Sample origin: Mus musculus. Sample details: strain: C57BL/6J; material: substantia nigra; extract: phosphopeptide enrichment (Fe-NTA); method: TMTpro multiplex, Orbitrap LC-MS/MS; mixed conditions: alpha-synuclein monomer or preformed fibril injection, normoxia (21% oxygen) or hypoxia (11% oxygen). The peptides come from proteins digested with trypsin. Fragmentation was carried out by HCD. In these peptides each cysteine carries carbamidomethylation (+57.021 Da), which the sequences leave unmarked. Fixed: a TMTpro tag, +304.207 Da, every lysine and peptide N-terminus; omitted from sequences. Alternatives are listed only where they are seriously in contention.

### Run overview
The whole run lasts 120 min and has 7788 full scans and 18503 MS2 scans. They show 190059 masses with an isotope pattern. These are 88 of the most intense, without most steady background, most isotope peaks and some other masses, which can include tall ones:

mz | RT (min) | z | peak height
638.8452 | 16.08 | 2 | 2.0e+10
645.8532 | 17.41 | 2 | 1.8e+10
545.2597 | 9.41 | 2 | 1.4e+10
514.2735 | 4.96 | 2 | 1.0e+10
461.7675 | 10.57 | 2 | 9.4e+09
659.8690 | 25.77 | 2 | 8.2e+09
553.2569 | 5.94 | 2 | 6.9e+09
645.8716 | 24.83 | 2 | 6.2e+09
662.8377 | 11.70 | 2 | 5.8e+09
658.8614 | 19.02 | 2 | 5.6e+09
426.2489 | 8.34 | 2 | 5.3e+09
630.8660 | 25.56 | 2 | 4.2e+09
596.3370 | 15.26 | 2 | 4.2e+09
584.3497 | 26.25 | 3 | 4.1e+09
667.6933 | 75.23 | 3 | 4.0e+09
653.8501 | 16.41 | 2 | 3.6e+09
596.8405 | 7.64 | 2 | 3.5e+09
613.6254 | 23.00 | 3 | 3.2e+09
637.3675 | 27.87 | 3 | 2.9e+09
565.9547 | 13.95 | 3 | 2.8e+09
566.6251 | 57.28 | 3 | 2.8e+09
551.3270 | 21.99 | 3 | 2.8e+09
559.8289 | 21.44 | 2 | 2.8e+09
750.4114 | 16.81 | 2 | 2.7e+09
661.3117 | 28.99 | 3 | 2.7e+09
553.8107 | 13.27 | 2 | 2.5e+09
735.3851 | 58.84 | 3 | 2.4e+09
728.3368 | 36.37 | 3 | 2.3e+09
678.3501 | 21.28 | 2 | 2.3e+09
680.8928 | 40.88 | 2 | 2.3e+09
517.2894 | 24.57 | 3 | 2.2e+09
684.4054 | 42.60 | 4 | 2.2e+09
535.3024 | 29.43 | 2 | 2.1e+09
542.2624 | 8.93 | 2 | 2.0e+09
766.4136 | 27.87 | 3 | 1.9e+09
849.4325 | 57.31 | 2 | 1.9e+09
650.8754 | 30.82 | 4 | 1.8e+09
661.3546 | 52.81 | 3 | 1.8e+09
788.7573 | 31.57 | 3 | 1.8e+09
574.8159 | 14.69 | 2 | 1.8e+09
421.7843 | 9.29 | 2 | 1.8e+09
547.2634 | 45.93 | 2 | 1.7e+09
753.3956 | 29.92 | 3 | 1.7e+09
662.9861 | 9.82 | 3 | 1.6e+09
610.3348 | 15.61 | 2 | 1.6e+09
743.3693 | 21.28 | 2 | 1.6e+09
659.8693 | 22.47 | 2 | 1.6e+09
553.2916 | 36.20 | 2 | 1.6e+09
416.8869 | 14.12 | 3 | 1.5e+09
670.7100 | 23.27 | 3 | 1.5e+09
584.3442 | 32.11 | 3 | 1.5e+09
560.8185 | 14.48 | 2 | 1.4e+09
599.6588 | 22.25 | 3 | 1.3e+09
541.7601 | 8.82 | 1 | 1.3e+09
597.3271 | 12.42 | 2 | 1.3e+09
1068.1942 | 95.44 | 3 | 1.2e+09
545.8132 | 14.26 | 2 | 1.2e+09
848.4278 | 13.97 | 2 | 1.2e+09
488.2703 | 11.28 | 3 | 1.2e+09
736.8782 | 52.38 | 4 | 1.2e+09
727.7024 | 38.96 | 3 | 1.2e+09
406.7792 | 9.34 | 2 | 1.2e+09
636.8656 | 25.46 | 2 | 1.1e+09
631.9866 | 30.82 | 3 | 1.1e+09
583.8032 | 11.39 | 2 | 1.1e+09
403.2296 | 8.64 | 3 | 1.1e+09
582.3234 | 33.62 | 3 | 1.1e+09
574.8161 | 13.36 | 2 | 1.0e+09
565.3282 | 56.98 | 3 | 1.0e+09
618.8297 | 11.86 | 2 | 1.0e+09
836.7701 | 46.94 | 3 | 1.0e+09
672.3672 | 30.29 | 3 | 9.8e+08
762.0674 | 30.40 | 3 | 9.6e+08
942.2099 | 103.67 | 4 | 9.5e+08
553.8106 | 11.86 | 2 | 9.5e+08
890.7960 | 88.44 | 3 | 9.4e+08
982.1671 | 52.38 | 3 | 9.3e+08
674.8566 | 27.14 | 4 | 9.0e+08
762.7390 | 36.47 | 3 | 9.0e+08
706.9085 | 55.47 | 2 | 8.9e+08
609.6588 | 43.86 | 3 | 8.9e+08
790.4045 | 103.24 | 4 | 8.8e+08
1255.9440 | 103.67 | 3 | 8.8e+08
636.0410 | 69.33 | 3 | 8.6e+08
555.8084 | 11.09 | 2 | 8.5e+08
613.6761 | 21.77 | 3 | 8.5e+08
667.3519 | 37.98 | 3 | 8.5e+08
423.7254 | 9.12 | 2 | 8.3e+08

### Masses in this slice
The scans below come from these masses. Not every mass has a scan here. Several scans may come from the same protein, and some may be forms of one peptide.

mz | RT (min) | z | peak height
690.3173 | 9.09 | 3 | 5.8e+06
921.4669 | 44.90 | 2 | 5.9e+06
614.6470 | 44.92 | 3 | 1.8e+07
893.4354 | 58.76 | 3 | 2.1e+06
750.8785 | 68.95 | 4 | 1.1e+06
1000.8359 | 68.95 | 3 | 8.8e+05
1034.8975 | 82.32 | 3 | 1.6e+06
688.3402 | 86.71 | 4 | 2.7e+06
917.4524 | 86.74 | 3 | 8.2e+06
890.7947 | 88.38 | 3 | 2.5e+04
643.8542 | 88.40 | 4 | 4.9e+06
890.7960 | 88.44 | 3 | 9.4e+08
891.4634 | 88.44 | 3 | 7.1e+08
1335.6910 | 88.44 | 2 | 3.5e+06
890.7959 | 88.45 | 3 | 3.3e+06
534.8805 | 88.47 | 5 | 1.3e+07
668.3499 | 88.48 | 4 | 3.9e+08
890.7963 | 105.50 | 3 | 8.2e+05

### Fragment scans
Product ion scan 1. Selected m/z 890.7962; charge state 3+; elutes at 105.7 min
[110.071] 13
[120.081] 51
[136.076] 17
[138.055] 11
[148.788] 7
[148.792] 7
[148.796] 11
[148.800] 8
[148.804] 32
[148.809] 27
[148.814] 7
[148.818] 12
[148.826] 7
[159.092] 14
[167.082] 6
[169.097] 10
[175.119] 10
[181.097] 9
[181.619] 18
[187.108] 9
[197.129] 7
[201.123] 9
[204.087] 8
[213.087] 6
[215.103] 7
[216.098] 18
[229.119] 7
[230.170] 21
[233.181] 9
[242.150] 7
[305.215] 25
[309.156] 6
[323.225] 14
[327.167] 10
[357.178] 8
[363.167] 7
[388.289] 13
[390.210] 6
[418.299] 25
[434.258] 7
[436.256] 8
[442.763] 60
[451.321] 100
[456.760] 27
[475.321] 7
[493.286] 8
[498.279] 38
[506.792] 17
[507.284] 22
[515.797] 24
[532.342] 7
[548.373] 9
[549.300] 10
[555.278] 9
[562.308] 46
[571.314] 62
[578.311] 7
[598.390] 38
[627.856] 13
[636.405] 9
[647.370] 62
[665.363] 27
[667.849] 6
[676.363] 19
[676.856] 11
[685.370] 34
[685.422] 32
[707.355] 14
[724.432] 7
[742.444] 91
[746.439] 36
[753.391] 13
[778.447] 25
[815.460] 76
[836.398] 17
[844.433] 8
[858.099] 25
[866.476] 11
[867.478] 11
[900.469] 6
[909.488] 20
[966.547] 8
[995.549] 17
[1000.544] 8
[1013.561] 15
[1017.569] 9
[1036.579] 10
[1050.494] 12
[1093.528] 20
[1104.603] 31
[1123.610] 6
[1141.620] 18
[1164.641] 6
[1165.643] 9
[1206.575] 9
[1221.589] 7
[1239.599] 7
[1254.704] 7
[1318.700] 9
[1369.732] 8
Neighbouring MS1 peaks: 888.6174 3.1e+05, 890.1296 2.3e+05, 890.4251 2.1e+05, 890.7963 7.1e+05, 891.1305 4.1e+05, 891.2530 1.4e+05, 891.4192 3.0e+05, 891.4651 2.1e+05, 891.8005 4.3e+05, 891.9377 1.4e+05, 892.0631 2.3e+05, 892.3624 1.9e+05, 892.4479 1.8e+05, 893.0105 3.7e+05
Top hit: LGGDVS[Phospho]PTQIDVSQFGSFK
Estimated confidence: near certain
Annotation: {"y1": 451.321, "y4": 742.444, "b6-H3PO4": 815.460, "b4": 647.370, "immonium F": 120.081, "y2": 598.390, "b5": 746.439, "y3": 685.422, "y7": 1104.603, "b1": 418.299, "intact tag": 305.215, "b8-H2O": 1093.528, "b9-H3PO4": 1141.620, "b8-H3PO4": 1013.561, "int(PTQ)": 327.167, "int(PTQID)": 555.278, "y9": 1318.700, "y6": 1017.569, "y6-NH3": 1000.544, "y5-H2O++": 436.256, "b11-H3PO4": 1369.732, "int(QID)": 357.178, "y4-H2O": 724.432, "b2": 475.321, "b3": 532.342, "int(SQF)": 363.167, "b9": 1239.599, "b10-H3PO4": 1254.704, "b9-H2O": 1221.589, "int(PTQ-H2O)": 309.156}

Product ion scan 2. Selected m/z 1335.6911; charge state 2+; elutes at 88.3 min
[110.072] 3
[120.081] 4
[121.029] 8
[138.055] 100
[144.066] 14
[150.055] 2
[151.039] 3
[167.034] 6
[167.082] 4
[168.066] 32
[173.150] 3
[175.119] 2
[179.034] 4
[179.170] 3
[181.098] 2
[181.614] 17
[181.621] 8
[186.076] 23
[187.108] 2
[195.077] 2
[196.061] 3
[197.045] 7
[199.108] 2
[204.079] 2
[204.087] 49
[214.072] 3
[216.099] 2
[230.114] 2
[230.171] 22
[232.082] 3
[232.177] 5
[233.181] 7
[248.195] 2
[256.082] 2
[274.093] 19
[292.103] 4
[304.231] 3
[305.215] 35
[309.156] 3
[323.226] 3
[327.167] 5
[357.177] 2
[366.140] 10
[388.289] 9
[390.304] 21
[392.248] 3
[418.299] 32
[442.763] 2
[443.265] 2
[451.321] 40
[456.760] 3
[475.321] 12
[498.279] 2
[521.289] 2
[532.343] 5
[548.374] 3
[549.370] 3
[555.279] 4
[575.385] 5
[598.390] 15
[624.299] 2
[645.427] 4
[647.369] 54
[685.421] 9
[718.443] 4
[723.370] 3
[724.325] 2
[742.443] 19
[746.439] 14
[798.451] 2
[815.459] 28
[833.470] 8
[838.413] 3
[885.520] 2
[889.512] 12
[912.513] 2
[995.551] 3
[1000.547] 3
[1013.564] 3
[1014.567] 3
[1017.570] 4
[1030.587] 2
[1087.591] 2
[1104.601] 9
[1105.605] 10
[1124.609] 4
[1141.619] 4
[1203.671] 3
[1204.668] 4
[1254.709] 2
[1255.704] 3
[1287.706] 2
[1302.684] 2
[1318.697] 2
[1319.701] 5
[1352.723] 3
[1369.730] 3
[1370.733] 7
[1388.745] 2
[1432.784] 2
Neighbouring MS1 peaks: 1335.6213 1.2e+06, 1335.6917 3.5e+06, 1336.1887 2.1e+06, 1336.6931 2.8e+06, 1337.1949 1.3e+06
Same neutral mass as scan 1, in a different charge state, but 17 min earlier. Shared peaks include scan 1's b5, y1, y2, y3, y4, y6, y7 and y9.
Top hit: LGGDVS[Phospho]PTQIDVSQFGSFK
Estimated confidence: toss-up
Next best: LGGDVSPT[Phospho]QIDVSQFGSFK (toss-up)
Annotation (first sequence): {"b4": 647.369, "y1": 451.321, "intact tag": 305.215, "b1": 418.299, "b6-H3PO4": 815.459, "a1": 390.304, "y4": 742.443, "y2": 598.390, "b5": 746.439, "b2": 475.321, "y5": 889.512, "y7 isotope": 1105.605, "y3": 685.421, "y7": 1104.601, "int(PTQ)": 327.167, "b3": 532.343, "b9-H3PO4": 1141.619, "y6": 1017.570, "int(PTQID)": 555.279, "a5": 718.443, "immonium F": 120.081, "y8 isotope": 1204.668, "b8-H3PO4 isotope": 1014.567, "b11-H3PO4": 1369.730, "int(PTQ-H2O)": 309.156, "y6-NH3": 1000.547, "b8-H3PO4": 1013.564, "b10-H3PO4 isotope": 1255.704, "y8": 1203.671, "b10-H3PO4": 1254.709, "b7-H3PO4": 912.513, "int(QID)": 357.177, "y9": 1318.697}

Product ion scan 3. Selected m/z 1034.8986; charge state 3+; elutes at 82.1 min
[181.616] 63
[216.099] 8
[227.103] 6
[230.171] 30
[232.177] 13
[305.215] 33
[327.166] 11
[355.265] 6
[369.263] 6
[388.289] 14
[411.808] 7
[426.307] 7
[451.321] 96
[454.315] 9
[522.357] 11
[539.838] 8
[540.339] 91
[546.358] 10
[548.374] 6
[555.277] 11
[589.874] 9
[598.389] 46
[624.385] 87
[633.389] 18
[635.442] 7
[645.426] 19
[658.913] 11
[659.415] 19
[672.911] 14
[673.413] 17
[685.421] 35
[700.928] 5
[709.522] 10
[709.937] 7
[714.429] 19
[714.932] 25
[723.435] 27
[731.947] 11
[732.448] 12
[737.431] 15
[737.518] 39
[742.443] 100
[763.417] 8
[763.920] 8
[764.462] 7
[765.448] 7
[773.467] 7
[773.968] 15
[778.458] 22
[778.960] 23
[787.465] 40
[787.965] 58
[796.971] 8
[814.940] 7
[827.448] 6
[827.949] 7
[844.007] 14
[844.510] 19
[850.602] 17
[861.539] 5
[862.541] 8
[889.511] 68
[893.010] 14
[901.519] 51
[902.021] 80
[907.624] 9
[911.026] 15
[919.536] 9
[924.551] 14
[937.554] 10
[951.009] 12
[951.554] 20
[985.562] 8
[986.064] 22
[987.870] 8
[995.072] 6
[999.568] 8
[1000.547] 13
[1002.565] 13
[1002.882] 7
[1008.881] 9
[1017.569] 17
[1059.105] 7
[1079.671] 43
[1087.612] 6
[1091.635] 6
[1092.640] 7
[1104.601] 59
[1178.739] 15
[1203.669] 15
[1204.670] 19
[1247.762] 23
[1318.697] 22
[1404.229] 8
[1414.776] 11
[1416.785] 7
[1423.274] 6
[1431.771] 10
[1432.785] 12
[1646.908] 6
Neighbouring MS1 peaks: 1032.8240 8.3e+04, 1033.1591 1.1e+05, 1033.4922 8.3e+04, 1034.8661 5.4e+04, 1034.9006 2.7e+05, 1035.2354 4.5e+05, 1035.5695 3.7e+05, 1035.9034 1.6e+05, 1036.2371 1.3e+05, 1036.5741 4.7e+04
Against scan 1, the neutral mass is about 432.31 Da heavier. The peaks in common include that scan's y1, y2, y3, y4, y6, y7 and y9. Moved by the same mass: that scan's b1 to 850.602 (b2 here), b2 to 907.624 (b3 here), b4 to 1079.671 (b5 here), b5 to 1178.739 (b6 here).
Top hit: KLGGDVS[Phospho]PTQIDVSQFGSFK
Estimated confidence: near certain
Annotation: {"y4": 742.443, "y1": 451.321, "b5++": 540.339, "b7-H3PO4++": 624.385, "b12-H3PO4++ isotope": 902.021, "y5": 889.511, "y7": 1104.601, "b10-H3PO4++ isotope": 787.965, "b12-H3PO4++": 901.519, "y2": 598.389, "b5": 1079.671, "b10-H3PO4++": 787.465, "b1": 737.518, "y3": 685.421, "intact tag": 305.215, "b9-H3PO4++": 723.435, "b7-H3PO4": 1247.762, "y9": 1318.697, "b11-H3PO4++ isotope": 844.510, "y8 isotope": 1204.670, "b8-H3PO4++ isotope": 673.413, "y6": 1017.569, "b2": 850.602, "b6": 1178.739, "y8": 1203.669, "b8-H3PO4++": 672.911, "b11-H3PO4++": 844.007, "y6-NH3": 1000.547, "y10 isotope": 1432.785, "int(PTQID)": 555.277, "int(PTQ)": 327.166, "a1": 709.522, "y10": 1431.771, "b6++": 589.874, "b3": 907.624, "b3++": 454.315, "b9-H2O++ isotope": 763.920, "int(SQ)": 216.099, "y6-H2O": 999.568, "b9-H2O++": 763.417, "b10-H2O++ isotope": 827.949, "b1++": 369.263, "b10-H2O++": 827.448}

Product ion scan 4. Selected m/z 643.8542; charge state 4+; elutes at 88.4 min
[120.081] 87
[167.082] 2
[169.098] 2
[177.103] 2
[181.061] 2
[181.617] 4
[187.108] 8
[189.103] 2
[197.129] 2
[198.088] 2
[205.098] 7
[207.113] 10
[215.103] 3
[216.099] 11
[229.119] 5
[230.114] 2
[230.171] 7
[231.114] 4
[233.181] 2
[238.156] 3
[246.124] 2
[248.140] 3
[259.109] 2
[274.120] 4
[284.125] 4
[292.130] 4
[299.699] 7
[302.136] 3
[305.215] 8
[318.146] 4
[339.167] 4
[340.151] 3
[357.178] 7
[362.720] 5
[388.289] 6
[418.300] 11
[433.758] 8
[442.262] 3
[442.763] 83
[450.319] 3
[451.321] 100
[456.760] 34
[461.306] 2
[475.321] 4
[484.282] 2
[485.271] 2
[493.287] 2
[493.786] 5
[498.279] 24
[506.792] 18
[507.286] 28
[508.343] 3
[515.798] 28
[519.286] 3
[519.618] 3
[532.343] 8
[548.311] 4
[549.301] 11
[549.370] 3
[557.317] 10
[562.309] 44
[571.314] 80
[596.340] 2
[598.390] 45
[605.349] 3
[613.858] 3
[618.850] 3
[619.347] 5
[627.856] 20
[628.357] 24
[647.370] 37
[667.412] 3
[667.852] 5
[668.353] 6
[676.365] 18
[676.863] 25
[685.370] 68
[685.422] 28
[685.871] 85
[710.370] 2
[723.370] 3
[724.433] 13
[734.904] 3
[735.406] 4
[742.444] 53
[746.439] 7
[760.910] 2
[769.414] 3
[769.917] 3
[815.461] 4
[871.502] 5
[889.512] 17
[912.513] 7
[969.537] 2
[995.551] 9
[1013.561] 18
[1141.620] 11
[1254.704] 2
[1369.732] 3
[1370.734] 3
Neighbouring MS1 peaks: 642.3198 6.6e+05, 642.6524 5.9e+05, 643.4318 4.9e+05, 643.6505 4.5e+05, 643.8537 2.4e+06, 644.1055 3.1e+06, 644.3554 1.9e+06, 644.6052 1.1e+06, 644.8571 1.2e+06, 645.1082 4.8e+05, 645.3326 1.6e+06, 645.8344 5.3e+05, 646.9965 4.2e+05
Compared with scan 1, the neutral mass is about 97.98 Da lighter. The peaks in common include scan 1's b2, b3, b4, b5, y1, y2, y3 and y4. Moved by the same mass: that scan's b9 to 1141.620.
Top hit: LGGDVS[Dehydrated]PTQIDVSQFGSFK
Estimated confidence: very likely
Annotation: {"y1": 451.321, "immonium F": 120.081, "y4": 742.444, "y2": 598.390, "b4": 647.370, "y3": 685.422, "b8": 1013.561, "y5": 889.512, "y4-H2O": 724.433, "b9": 1141.620, "b1": 418.300, "b8-H2O": 995.551, "b3": 532.343, "intact tag": 305.215, "b5": 746.439, "int(QID)": 357.178, "b7": 912.513, "y2++": 299.699, "y4-H2O++": 362.720, "y5-H2O": 871.502, "b2": 475.321, "int(FGS-H2O)": 274.120, "int(FGS)": 292.130, "b6": 815.461, "int(DVS[Dehydrated])": 284.125, "b11 isotope": 1370.734, "b11": 1369.732, "int(DVS)": 302.136, "y3-H2O": 667.412, "b10": 1254.704}

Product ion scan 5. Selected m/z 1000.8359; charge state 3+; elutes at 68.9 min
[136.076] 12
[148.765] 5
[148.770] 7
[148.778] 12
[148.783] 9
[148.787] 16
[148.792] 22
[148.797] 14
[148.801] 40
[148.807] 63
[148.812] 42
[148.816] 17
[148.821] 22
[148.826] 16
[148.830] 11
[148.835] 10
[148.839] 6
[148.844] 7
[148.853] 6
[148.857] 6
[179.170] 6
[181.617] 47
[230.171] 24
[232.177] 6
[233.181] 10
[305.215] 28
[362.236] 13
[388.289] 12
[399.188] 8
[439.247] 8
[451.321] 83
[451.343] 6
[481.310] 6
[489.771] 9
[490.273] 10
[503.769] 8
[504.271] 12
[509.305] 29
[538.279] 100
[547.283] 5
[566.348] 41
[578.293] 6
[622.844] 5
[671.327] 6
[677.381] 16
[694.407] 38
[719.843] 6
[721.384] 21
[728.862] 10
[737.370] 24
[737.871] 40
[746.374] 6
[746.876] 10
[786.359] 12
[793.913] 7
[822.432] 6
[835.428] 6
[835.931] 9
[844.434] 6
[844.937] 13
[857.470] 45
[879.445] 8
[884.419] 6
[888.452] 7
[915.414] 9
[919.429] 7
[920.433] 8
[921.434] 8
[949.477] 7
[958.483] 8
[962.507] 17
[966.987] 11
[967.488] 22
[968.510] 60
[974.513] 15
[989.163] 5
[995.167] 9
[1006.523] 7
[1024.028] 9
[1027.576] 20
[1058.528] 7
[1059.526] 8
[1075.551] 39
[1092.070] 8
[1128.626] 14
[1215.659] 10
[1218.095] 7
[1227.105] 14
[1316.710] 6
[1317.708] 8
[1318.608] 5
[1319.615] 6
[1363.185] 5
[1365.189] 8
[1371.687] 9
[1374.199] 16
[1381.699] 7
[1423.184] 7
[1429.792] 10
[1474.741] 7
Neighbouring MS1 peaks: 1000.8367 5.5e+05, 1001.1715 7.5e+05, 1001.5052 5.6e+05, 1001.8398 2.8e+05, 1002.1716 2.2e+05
Top hit: GFPDRES[Phospho]PVSDLTSTGLYQDK
Estimated confidence: very likely
Annotation: {"b7-H3PO4++": 538.279, "y1": 451.321, "y4": 857.470, "y2": 566.348, "b11-H3PO4++ isotope": 737.871, "b7-H3PO4": 1075.551, "y3": 694.407, "b2": 509.305, "intact tag": 305.215, "b11-H3PO4++": 737.370, "b16-H3PO4++ isotope": 967.488, "b4": 721.384, "y6": 1027.576, "y3-NH3": 677.381, "y7": 1128.626, "b1": 362.236, "immonium Y": 136.076, "b11++": 786.359, "b16-H3PO4++": 966.987, "y10": 1429.792, "y8": 1215.659, "precursor-NH3+++": 995.167, "b5++": 439.247, "int(PVSD)": 399.188, "b6++": 503.769, "y9 isotope": 1317.708, "b6": 1006.523, "b12-H3PO4++": 793.913, "y9": 1316.710, "b10-H2O++": 719.843, "b13-H2O++": 884.419, "a2": 481.310, "b13-H3PO4++": 844.434}

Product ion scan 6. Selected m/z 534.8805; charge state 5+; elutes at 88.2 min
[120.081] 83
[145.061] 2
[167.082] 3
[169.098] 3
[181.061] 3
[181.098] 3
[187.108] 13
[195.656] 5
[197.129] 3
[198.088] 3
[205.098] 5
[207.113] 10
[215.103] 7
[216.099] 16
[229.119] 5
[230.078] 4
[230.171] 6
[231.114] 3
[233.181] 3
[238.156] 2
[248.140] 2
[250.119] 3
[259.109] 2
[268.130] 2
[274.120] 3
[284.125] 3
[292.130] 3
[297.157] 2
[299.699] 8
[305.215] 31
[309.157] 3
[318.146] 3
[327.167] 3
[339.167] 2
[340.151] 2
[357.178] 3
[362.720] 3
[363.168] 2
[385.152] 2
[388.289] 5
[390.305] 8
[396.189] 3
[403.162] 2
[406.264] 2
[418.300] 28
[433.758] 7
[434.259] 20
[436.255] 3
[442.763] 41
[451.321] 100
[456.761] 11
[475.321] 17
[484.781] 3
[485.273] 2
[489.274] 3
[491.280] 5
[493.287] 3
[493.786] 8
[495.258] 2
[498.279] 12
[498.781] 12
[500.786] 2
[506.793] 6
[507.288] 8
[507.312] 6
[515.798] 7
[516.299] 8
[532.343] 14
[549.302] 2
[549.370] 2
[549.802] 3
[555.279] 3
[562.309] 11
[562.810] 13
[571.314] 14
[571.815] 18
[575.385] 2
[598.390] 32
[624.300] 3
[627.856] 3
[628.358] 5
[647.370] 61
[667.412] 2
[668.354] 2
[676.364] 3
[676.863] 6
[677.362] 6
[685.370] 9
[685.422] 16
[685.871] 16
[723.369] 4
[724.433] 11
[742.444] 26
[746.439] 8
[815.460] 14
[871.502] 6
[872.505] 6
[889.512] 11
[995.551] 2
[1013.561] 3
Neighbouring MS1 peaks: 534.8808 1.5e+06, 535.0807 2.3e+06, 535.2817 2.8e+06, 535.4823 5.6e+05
Same neutral mass as scan 1, in a different charge state, but 18 min earlier. Shared peaks include scan 1's b2, b3, b4, b5, y1, y2, y3 and y4.
Top hit: LGGDVS[Phospho]PTQIDVSQFGSFK
Estimated confidence: near certain
Annotation: {"y1": 451.321, "immonium F": 120.081, "b4": 647.370, "y2": 598.390, "intact tag": 305.215, "b1": 418.300, "y4": 742.444, "b2": 475.321, "int(SQ)": 216.099, "y3": 685.422, "b6-H3PO4": 815.460, "b3": 532.343, "int(VS)": 187.108, "y4-H2O": 724.433, "y5": 889.512, "b5": 746.439, "y2++": 299.699, "a1": 390.305, "int(DV)": 215.103, "y5-H2O isotope": 872.505, "y5-H2O": 871.502, "int(ID)": 229.119, "int(FG)": 205.098, "int(GGD)": 230.078, "int(PTQ)": 327.167, "int(PTQID)": 555.279, "y4-H2O++": 362.720, "int(VS-H2O)": 169.098, "b8-H3PO4": 1013.561, "int(QID)": 357.178, "int(SQ-H2O)": 198.088, "int(PTQ-H2O)": 309.157, "int(FGS)": 292.130, "int(FGS-H2O)": 274.120, "y5-H2O++": 436.255, "y3-H2O": 667.412, "int(SQF)": 363.168, "int(GS)": 145.061, "precursor++++": 668.354}

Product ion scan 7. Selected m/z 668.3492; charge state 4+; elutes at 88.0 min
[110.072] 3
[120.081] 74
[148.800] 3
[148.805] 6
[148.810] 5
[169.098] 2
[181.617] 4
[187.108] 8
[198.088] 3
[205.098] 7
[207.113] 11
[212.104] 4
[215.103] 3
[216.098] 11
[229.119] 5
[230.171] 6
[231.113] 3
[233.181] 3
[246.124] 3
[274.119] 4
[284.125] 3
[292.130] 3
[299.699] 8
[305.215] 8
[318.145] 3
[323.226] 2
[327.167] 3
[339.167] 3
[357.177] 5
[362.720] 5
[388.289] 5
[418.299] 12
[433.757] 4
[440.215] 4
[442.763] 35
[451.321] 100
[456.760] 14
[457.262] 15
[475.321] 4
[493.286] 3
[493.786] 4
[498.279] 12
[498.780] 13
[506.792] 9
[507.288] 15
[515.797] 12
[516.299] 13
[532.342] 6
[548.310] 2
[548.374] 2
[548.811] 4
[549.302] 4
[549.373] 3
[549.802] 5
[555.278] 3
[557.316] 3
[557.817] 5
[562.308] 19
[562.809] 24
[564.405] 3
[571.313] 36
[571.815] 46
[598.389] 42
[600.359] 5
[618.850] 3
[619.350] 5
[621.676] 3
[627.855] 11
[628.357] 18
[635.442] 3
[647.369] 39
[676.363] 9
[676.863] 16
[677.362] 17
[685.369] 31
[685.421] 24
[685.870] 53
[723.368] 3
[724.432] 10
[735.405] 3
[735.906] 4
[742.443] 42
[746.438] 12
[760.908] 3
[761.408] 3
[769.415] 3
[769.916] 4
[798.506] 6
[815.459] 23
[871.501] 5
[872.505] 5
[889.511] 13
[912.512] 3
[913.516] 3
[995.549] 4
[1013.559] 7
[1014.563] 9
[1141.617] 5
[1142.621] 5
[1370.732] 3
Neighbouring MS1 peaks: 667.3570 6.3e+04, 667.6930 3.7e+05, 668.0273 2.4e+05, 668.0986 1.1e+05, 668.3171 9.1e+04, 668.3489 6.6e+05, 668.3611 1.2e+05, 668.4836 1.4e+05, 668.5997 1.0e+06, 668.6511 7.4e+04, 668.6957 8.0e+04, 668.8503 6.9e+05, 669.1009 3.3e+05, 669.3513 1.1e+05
The same neutral mass as scan 1, in a different charge state, but 18 min earlier. The peaks in common include scan 1's b2, b3, b4, b5, y1, y2, y3 and y4.
Top hit: LGGDVS[Phospho]PTQIDVSQFGSFK
Estimated confidence: near certain
Annotation: {"y1": 451.321, "immonium F": 120.081, "y4": 742.443, "y2": 598.389, "b4": 647.369, "y3": 685.421, "b6-H3PO4": 815.459, "y5": 889.511, "b5": 746.438, "b1": 418.299, "y4-H2O": 724.432, "b8-H3PO4 isotope": 1014.563, "intact tag": 305.215, "y2++": 299.699, "b8-H3PO4": 1013.559, "b3": 532.342, "b9-H3PO4 isotope": 1142.621, "int(QID)": 357.177, "y4-H2O++": 362.720, "b9-H3PO4": 1141.617, "y5-H2O isotope": 872.505, "y5-H2O": 871.501, "b2": 475.321, "int(FGS-H2O)": 274.119, "b7-H3PO4 isotope": 913.516, "int(PTQ)": 327.167, "int(PTQID)": 555.278, "b7-H3PO4": 912.512, "int(FGS)": 292.130}

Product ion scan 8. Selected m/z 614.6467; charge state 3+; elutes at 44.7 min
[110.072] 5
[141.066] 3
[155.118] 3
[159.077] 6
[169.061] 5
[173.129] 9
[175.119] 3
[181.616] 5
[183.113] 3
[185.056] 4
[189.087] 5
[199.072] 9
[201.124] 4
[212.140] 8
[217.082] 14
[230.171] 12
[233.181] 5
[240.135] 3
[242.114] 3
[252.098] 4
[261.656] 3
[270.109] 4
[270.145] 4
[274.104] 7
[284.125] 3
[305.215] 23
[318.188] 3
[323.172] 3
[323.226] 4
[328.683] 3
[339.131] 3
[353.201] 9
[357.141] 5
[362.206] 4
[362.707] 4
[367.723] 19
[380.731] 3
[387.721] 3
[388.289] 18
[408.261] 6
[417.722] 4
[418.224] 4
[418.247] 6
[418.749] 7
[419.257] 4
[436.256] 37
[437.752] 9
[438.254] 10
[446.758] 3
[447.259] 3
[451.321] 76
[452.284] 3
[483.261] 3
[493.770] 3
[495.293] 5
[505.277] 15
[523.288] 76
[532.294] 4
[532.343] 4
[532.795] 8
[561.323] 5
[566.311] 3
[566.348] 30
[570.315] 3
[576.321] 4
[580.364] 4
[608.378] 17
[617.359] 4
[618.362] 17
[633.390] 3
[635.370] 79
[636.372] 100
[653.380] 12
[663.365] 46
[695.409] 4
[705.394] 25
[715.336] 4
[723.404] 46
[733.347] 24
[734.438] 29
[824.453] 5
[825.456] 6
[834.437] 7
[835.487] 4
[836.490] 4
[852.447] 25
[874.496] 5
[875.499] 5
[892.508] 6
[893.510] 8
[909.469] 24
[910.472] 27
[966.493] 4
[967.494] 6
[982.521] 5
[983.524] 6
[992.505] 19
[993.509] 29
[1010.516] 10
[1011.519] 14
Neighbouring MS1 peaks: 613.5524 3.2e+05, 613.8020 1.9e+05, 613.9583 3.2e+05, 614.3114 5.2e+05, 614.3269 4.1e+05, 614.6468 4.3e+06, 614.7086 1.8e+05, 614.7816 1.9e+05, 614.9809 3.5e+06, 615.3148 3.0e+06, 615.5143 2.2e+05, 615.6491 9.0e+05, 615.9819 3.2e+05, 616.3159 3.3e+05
Top hit: MSISEGTVS[Phospho]DK
Estimated confidence: near certain
Annotation: {"b3": 636.372, "y3-H3PO4": 635.370, "y1": 451.321, "b2": 523.288, "b4": 723.404, "b1": 436.256, "y2": 566.348, "y4-H3PO4": 734.438, "b6 isotope": 910.472, "b5": 852.447, "b4-H2O": 705.394, "y3": 733.347, "b6": 909.469, "intact tag": 305.215, "b7-H2O": 992.505, "y4-H3PO4++": 367.723, "a3": 608.378, "b3-H2O": 618.362, "b2-H2O": 505.277, "int(SE)": 217.082, "b7": 1010.516, "int(SE-H2O)": 199.072, "int(SI-CO)": 173.129, "int(SEG)": 274.104, "b5-H2O": 834.437, "y5-H3PO4++ isotope": 418.749, "y5-H3PO4++": 418.247, "a1": 408.261, "int(GT)": 159.077, "y6-H3PO4": 892.508, "int(SE-CO)": 189.087, "a5": 824.453, "a2": 495.293, "a7": 982.521, "y3-H2O": 715.336, "y5-H3PO4": 835.487, "int(SI)": 201.124, "a4": 695.409, "int(GT-H2O)": 141.066, "int(SI-H2O)": 183.113, "y3-H3PO4++": 318.188, "y6-H3PO4++": 446.758}

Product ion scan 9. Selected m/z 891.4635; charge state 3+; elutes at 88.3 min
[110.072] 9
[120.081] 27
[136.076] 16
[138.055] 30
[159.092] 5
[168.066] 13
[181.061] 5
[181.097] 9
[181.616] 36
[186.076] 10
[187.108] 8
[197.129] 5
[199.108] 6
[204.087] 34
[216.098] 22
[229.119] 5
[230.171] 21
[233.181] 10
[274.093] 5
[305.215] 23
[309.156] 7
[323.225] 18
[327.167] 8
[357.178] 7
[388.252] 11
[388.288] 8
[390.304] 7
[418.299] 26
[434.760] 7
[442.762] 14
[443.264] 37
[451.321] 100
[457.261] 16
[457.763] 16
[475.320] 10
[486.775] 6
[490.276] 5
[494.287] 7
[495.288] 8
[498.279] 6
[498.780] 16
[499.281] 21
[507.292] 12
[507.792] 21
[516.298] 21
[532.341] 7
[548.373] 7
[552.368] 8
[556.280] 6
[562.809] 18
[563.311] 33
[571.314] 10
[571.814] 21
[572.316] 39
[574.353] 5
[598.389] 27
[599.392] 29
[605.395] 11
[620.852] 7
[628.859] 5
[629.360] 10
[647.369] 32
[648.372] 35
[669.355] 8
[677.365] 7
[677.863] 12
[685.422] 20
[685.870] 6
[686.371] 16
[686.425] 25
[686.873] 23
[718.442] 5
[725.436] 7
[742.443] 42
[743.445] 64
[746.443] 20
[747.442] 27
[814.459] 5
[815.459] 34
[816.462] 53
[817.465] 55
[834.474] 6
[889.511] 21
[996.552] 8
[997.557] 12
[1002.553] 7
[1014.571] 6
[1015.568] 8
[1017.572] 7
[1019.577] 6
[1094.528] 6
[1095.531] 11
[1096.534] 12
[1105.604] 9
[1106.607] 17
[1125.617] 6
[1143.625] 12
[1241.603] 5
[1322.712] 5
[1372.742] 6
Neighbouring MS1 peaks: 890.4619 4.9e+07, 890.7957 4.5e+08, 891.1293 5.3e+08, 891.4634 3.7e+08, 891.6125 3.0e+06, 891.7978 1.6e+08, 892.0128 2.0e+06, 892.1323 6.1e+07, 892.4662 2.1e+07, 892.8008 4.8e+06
Top hit: LGGDVS[Phospho]PTQIDVSQFGSFK picked at isotope +2
Estimated confidence: near certain
Annotation: {"y1": 451.321, "y4 isotope": 743.445, "b6-H3PO4 2nd isotope": 817.465, "b6-H3PO4 isotope": 816.462, "y4": 742.443, "b4 isotope": 648.372, "b6-H3PO4": 815.459, "b4": 647.369, "y2 isotope": 599.392, "y2": 598.389, "b5 isotope": 747.442, "immonium F": 120.081, "b1": 418.299, "y3 isotope": 686.425, "intact tag": 305.215, "y5": 889.511, "y3": 685.422, "b5": 746.443, "b2": 475.320, "b4-H2O": 629.360, "int(PTQ)": 327.167, "y6": 1017.572, "a1": 390.304, "int(PTQ-H2O)": 309.156, "b3": 532.341, "int(QID)": 357.178, "a5": 718.442}

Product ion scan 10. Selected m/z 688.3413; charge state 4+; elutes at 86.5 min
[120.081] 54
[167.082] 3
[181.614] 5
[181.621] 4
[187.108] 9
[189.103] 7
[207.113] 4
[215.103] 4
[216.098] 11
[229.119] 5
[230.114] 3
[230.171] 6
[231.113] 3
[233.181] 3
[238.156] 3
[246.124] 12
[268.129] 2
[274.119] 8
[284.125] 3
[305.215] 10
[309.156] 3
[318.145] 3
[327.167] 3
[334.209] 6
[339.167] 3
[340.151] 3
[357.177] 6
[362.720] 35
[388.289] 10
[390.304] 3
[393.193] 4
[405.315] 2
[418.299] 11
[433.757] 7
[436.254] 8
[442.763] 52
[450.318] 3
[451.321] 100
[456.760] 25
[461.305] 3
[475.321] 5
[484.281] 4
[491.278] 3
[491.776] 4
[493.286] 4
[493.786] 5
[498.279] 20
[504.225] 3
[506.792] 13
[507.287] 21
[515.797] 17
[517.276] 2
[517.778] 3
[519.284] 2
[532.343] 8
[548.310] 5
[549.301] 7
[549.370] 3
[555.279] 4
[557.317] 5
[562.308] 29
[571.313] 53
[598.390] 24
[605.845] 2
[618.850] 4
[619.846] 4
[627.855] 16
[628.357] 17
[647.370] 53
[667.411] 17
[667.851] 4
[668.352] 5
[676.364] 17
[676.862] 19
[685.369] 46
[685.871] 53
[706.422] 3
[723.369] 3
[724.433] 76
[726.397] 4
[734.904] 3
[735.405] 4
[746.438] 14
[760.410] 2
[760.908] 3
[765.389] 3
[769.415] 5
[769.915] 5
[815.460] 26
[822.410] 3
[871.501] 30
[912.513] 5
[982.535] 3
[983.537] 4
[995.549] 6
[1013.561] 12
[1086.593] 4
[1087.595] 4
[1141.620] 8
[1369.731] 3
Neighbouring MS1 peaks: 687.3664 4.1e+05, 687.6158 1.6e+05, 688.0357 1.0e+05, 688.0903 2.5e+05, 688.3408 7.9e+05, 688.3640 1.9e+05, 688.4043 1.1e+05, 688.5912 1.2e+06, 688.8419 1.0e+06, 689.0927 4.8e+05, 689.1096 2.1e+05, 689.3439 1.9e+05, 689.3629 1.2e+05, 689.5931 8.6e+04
Relative to scan 7, this peptide measures about 79.97 Da heavier. Shared peaks include that scan's b1, b2, b3, b4, b5, y1 and y2. Moved by the same mass: scan 7's y3 to 765.389, y4 to 822.410.
Top hit: LGGDVS[Phospho]PTQIDVSQFGS[Phospho]FK
Estimated confidence: near certain
Annotation: {"y1": 451.321, "y4-H3PO4": 724.433, "immonium F": 120.081, "b4": 647.370, "y4-H3PO4++": 362.720, "y5-H3PO4": 871.501, "b6-H3PO4": 815.460, "y2": 598.390, "y3-H3PO4": 667.411, "b5": 746.438, "b8-H3PO4": 1013.561, "b1": 418.299, "int(SQ)": 216.098, "intact tag": 305.215, "int(VS)": 187.108, "y5-H3PO4++": 436.254, "b3": 532.343, "b9-H3PO4": 1141.620, "y3-H3PO4++": 334.209, "int(QID)": 357.177, "int(ID)": 229.119, "b2": 475.321, "b7-H3PO4": 912.513, "y7-H3PO4 isotope": 1087.595, "y7-H3PO4": 1086.593, "int(PTQID)": 555.279, "int(DV)": 215.103, "int(PTQ)": 327.167, "int(PTQ-H2O)": 309.156, "int(TQ)": 230.114, "y3": 765.389, "b11-H3PO4": 1369.731, "y4": 822.410, "a1": 390.304}

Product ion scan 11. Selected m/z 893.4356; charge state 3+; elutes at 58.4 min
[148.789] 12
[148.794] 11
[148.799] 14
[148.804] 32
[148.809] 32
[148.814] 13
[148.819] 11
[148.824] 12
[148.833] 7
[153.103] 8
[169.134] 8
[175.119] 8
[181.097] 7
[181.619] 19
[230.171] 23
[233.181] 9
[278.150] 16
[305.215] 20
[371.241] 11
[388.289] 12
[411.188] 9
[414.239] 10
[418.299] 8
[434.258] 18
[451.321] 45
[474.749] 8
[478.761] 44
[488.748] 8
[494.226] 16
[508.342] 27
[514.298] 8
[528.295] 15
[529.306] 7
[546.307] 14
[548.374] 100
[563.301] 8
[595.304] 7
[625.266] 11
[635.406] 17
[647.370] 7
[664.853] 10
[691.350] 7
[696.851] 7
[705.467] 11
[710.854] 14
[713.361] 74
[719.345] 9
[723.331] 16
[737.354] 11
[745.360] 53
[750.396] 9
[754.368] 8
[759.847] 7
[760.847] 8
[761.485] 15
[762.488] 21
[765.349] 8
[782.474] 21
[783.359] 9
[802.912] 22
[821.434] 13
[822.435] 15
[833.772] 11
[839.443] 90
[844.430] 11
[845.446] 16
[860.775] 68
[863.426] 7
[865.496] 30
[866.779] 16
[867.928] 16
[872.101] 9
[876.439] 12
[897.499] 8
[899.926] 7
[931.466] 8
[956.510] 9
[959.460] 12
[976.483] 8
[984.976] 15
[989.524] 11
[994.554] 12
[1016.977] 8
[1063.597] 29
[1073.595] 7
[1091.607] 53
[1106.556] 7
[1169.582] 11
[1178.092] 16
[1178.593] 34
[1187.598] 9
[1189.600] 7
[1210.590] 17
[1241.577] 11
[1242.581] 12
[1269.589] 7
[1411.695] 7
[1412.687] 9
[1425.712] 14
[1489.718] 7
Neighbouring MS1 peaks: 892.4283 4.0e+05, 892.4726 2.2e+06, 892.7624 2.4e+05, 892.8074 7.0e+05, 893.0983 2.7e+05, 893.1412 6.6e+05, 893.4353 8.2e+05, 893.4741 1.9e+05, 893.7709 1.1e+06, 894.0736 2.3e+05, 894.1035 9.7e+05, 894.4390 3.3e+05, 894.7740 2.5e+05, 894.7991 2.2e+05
Top hit: EECPRPM[Oxidation]SIS[Phospho]PPDFSPK
Estimated confidence: very likely
Annotation: {"y2": 548.374, "precursor-H3PO4+++": 860.775, "b10-H3PO4++": 745.360, "y7": 1091.607, "y1": 451.321, "y4": 782.474, "intact tag": 305.215, "b1": 434.258, "y3": 635.406, "b3": 723.331, "b9++": 710.854, "y7++": 546.307, "y6": 994.554, "b5-NH3": 959.460, "y8-NH3 isotope": 1242.581, "y8-NH3": 1241.577, "precursor-CH4SO+++": 872.101, "b15-H3PO4++": 1016.977, "b2": 563.301, "b5": 976.483, "y5": 897.499, "b5++": 488.748, "b10-H3PO4": 1489.718, "y7-H2O": 1073.595, "b13-H3PO4++": 899.926}

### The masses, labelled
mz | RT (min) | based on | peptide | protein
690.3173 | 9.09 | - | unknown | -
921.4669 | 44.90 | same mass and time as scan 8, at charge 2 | MSISEGTVS[Phospho]DK | Map1b
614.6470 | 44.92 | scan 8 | MSISEGTVS[Phospho]DK | Map1b
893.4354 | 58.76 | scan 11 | EECPRPM[Oxidation]SIS[Phospho]PPDFSPK | Map1b
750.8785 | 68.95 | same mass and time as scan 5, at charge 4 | GFPDRES[Phospho]PVSDLTSTGLYQDK | Map1b
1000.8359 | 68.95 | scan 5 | GFPDRES[Phospho]PVSDLTSTGLYQDK | Map1b
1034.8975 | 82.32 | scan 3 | KLGGDVS[Phospho]PTQIDVSQFGSFK | Map1b
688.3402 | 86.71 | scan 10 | LGGDVS[Phospho]PTQIDVSQFGS[Phospho]FK | Map1b
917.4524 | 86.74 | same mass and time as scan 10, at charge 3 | LGGDVS[Phospho]PTQIDVSQFGS[Phospho]FK | Map1b
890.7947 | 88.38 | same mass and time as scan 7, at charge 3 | LGGDVS[Phospho]PTQIDVSQFGSFK | Map1b
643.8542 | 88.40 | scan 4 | LGGDVS[Dehydrated]PTQIDVSQFGSFK | Map1b
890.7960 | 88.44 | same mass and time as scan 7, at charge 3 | LGGDVS[Phospho]PTQIDVSQFGSFK | Map1b
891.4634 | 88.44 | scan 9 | LGGDVS[Phospho]PTQIDVSQFGSFK picked at isotope +2 | Map1b
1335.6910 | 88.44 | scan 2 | LGGDVS[Phospho]PTQIDVSQFGSFK (site uncertain) | Map1b
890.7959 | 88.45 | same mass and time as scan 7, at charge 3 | LGGDVS[Phospho]PTQIDVSQFGSFK | Map1b
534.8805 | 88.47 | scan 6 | LGGDVS[Phospho]PTQIDVSQFGSFK | Map1b
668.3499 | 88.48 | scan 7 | LGGDVS[Phospho]PTQIDVSQFGSFK | Map1b
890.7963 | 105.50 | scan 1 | LGGDVS[Phospho]PTQIDVSQFGSFK | Map1b

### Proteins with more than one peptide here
- Scans 1, 2, 3, 4, 5, 6, 7, 8, 9, 10 and 11: 5 peptides of Microtubule-associated protein 1B (Map1b, P14873). These scans cover residues 1432-1452, 1491-1510, 1515-1525 and 1607-1623 of its 2464 residues.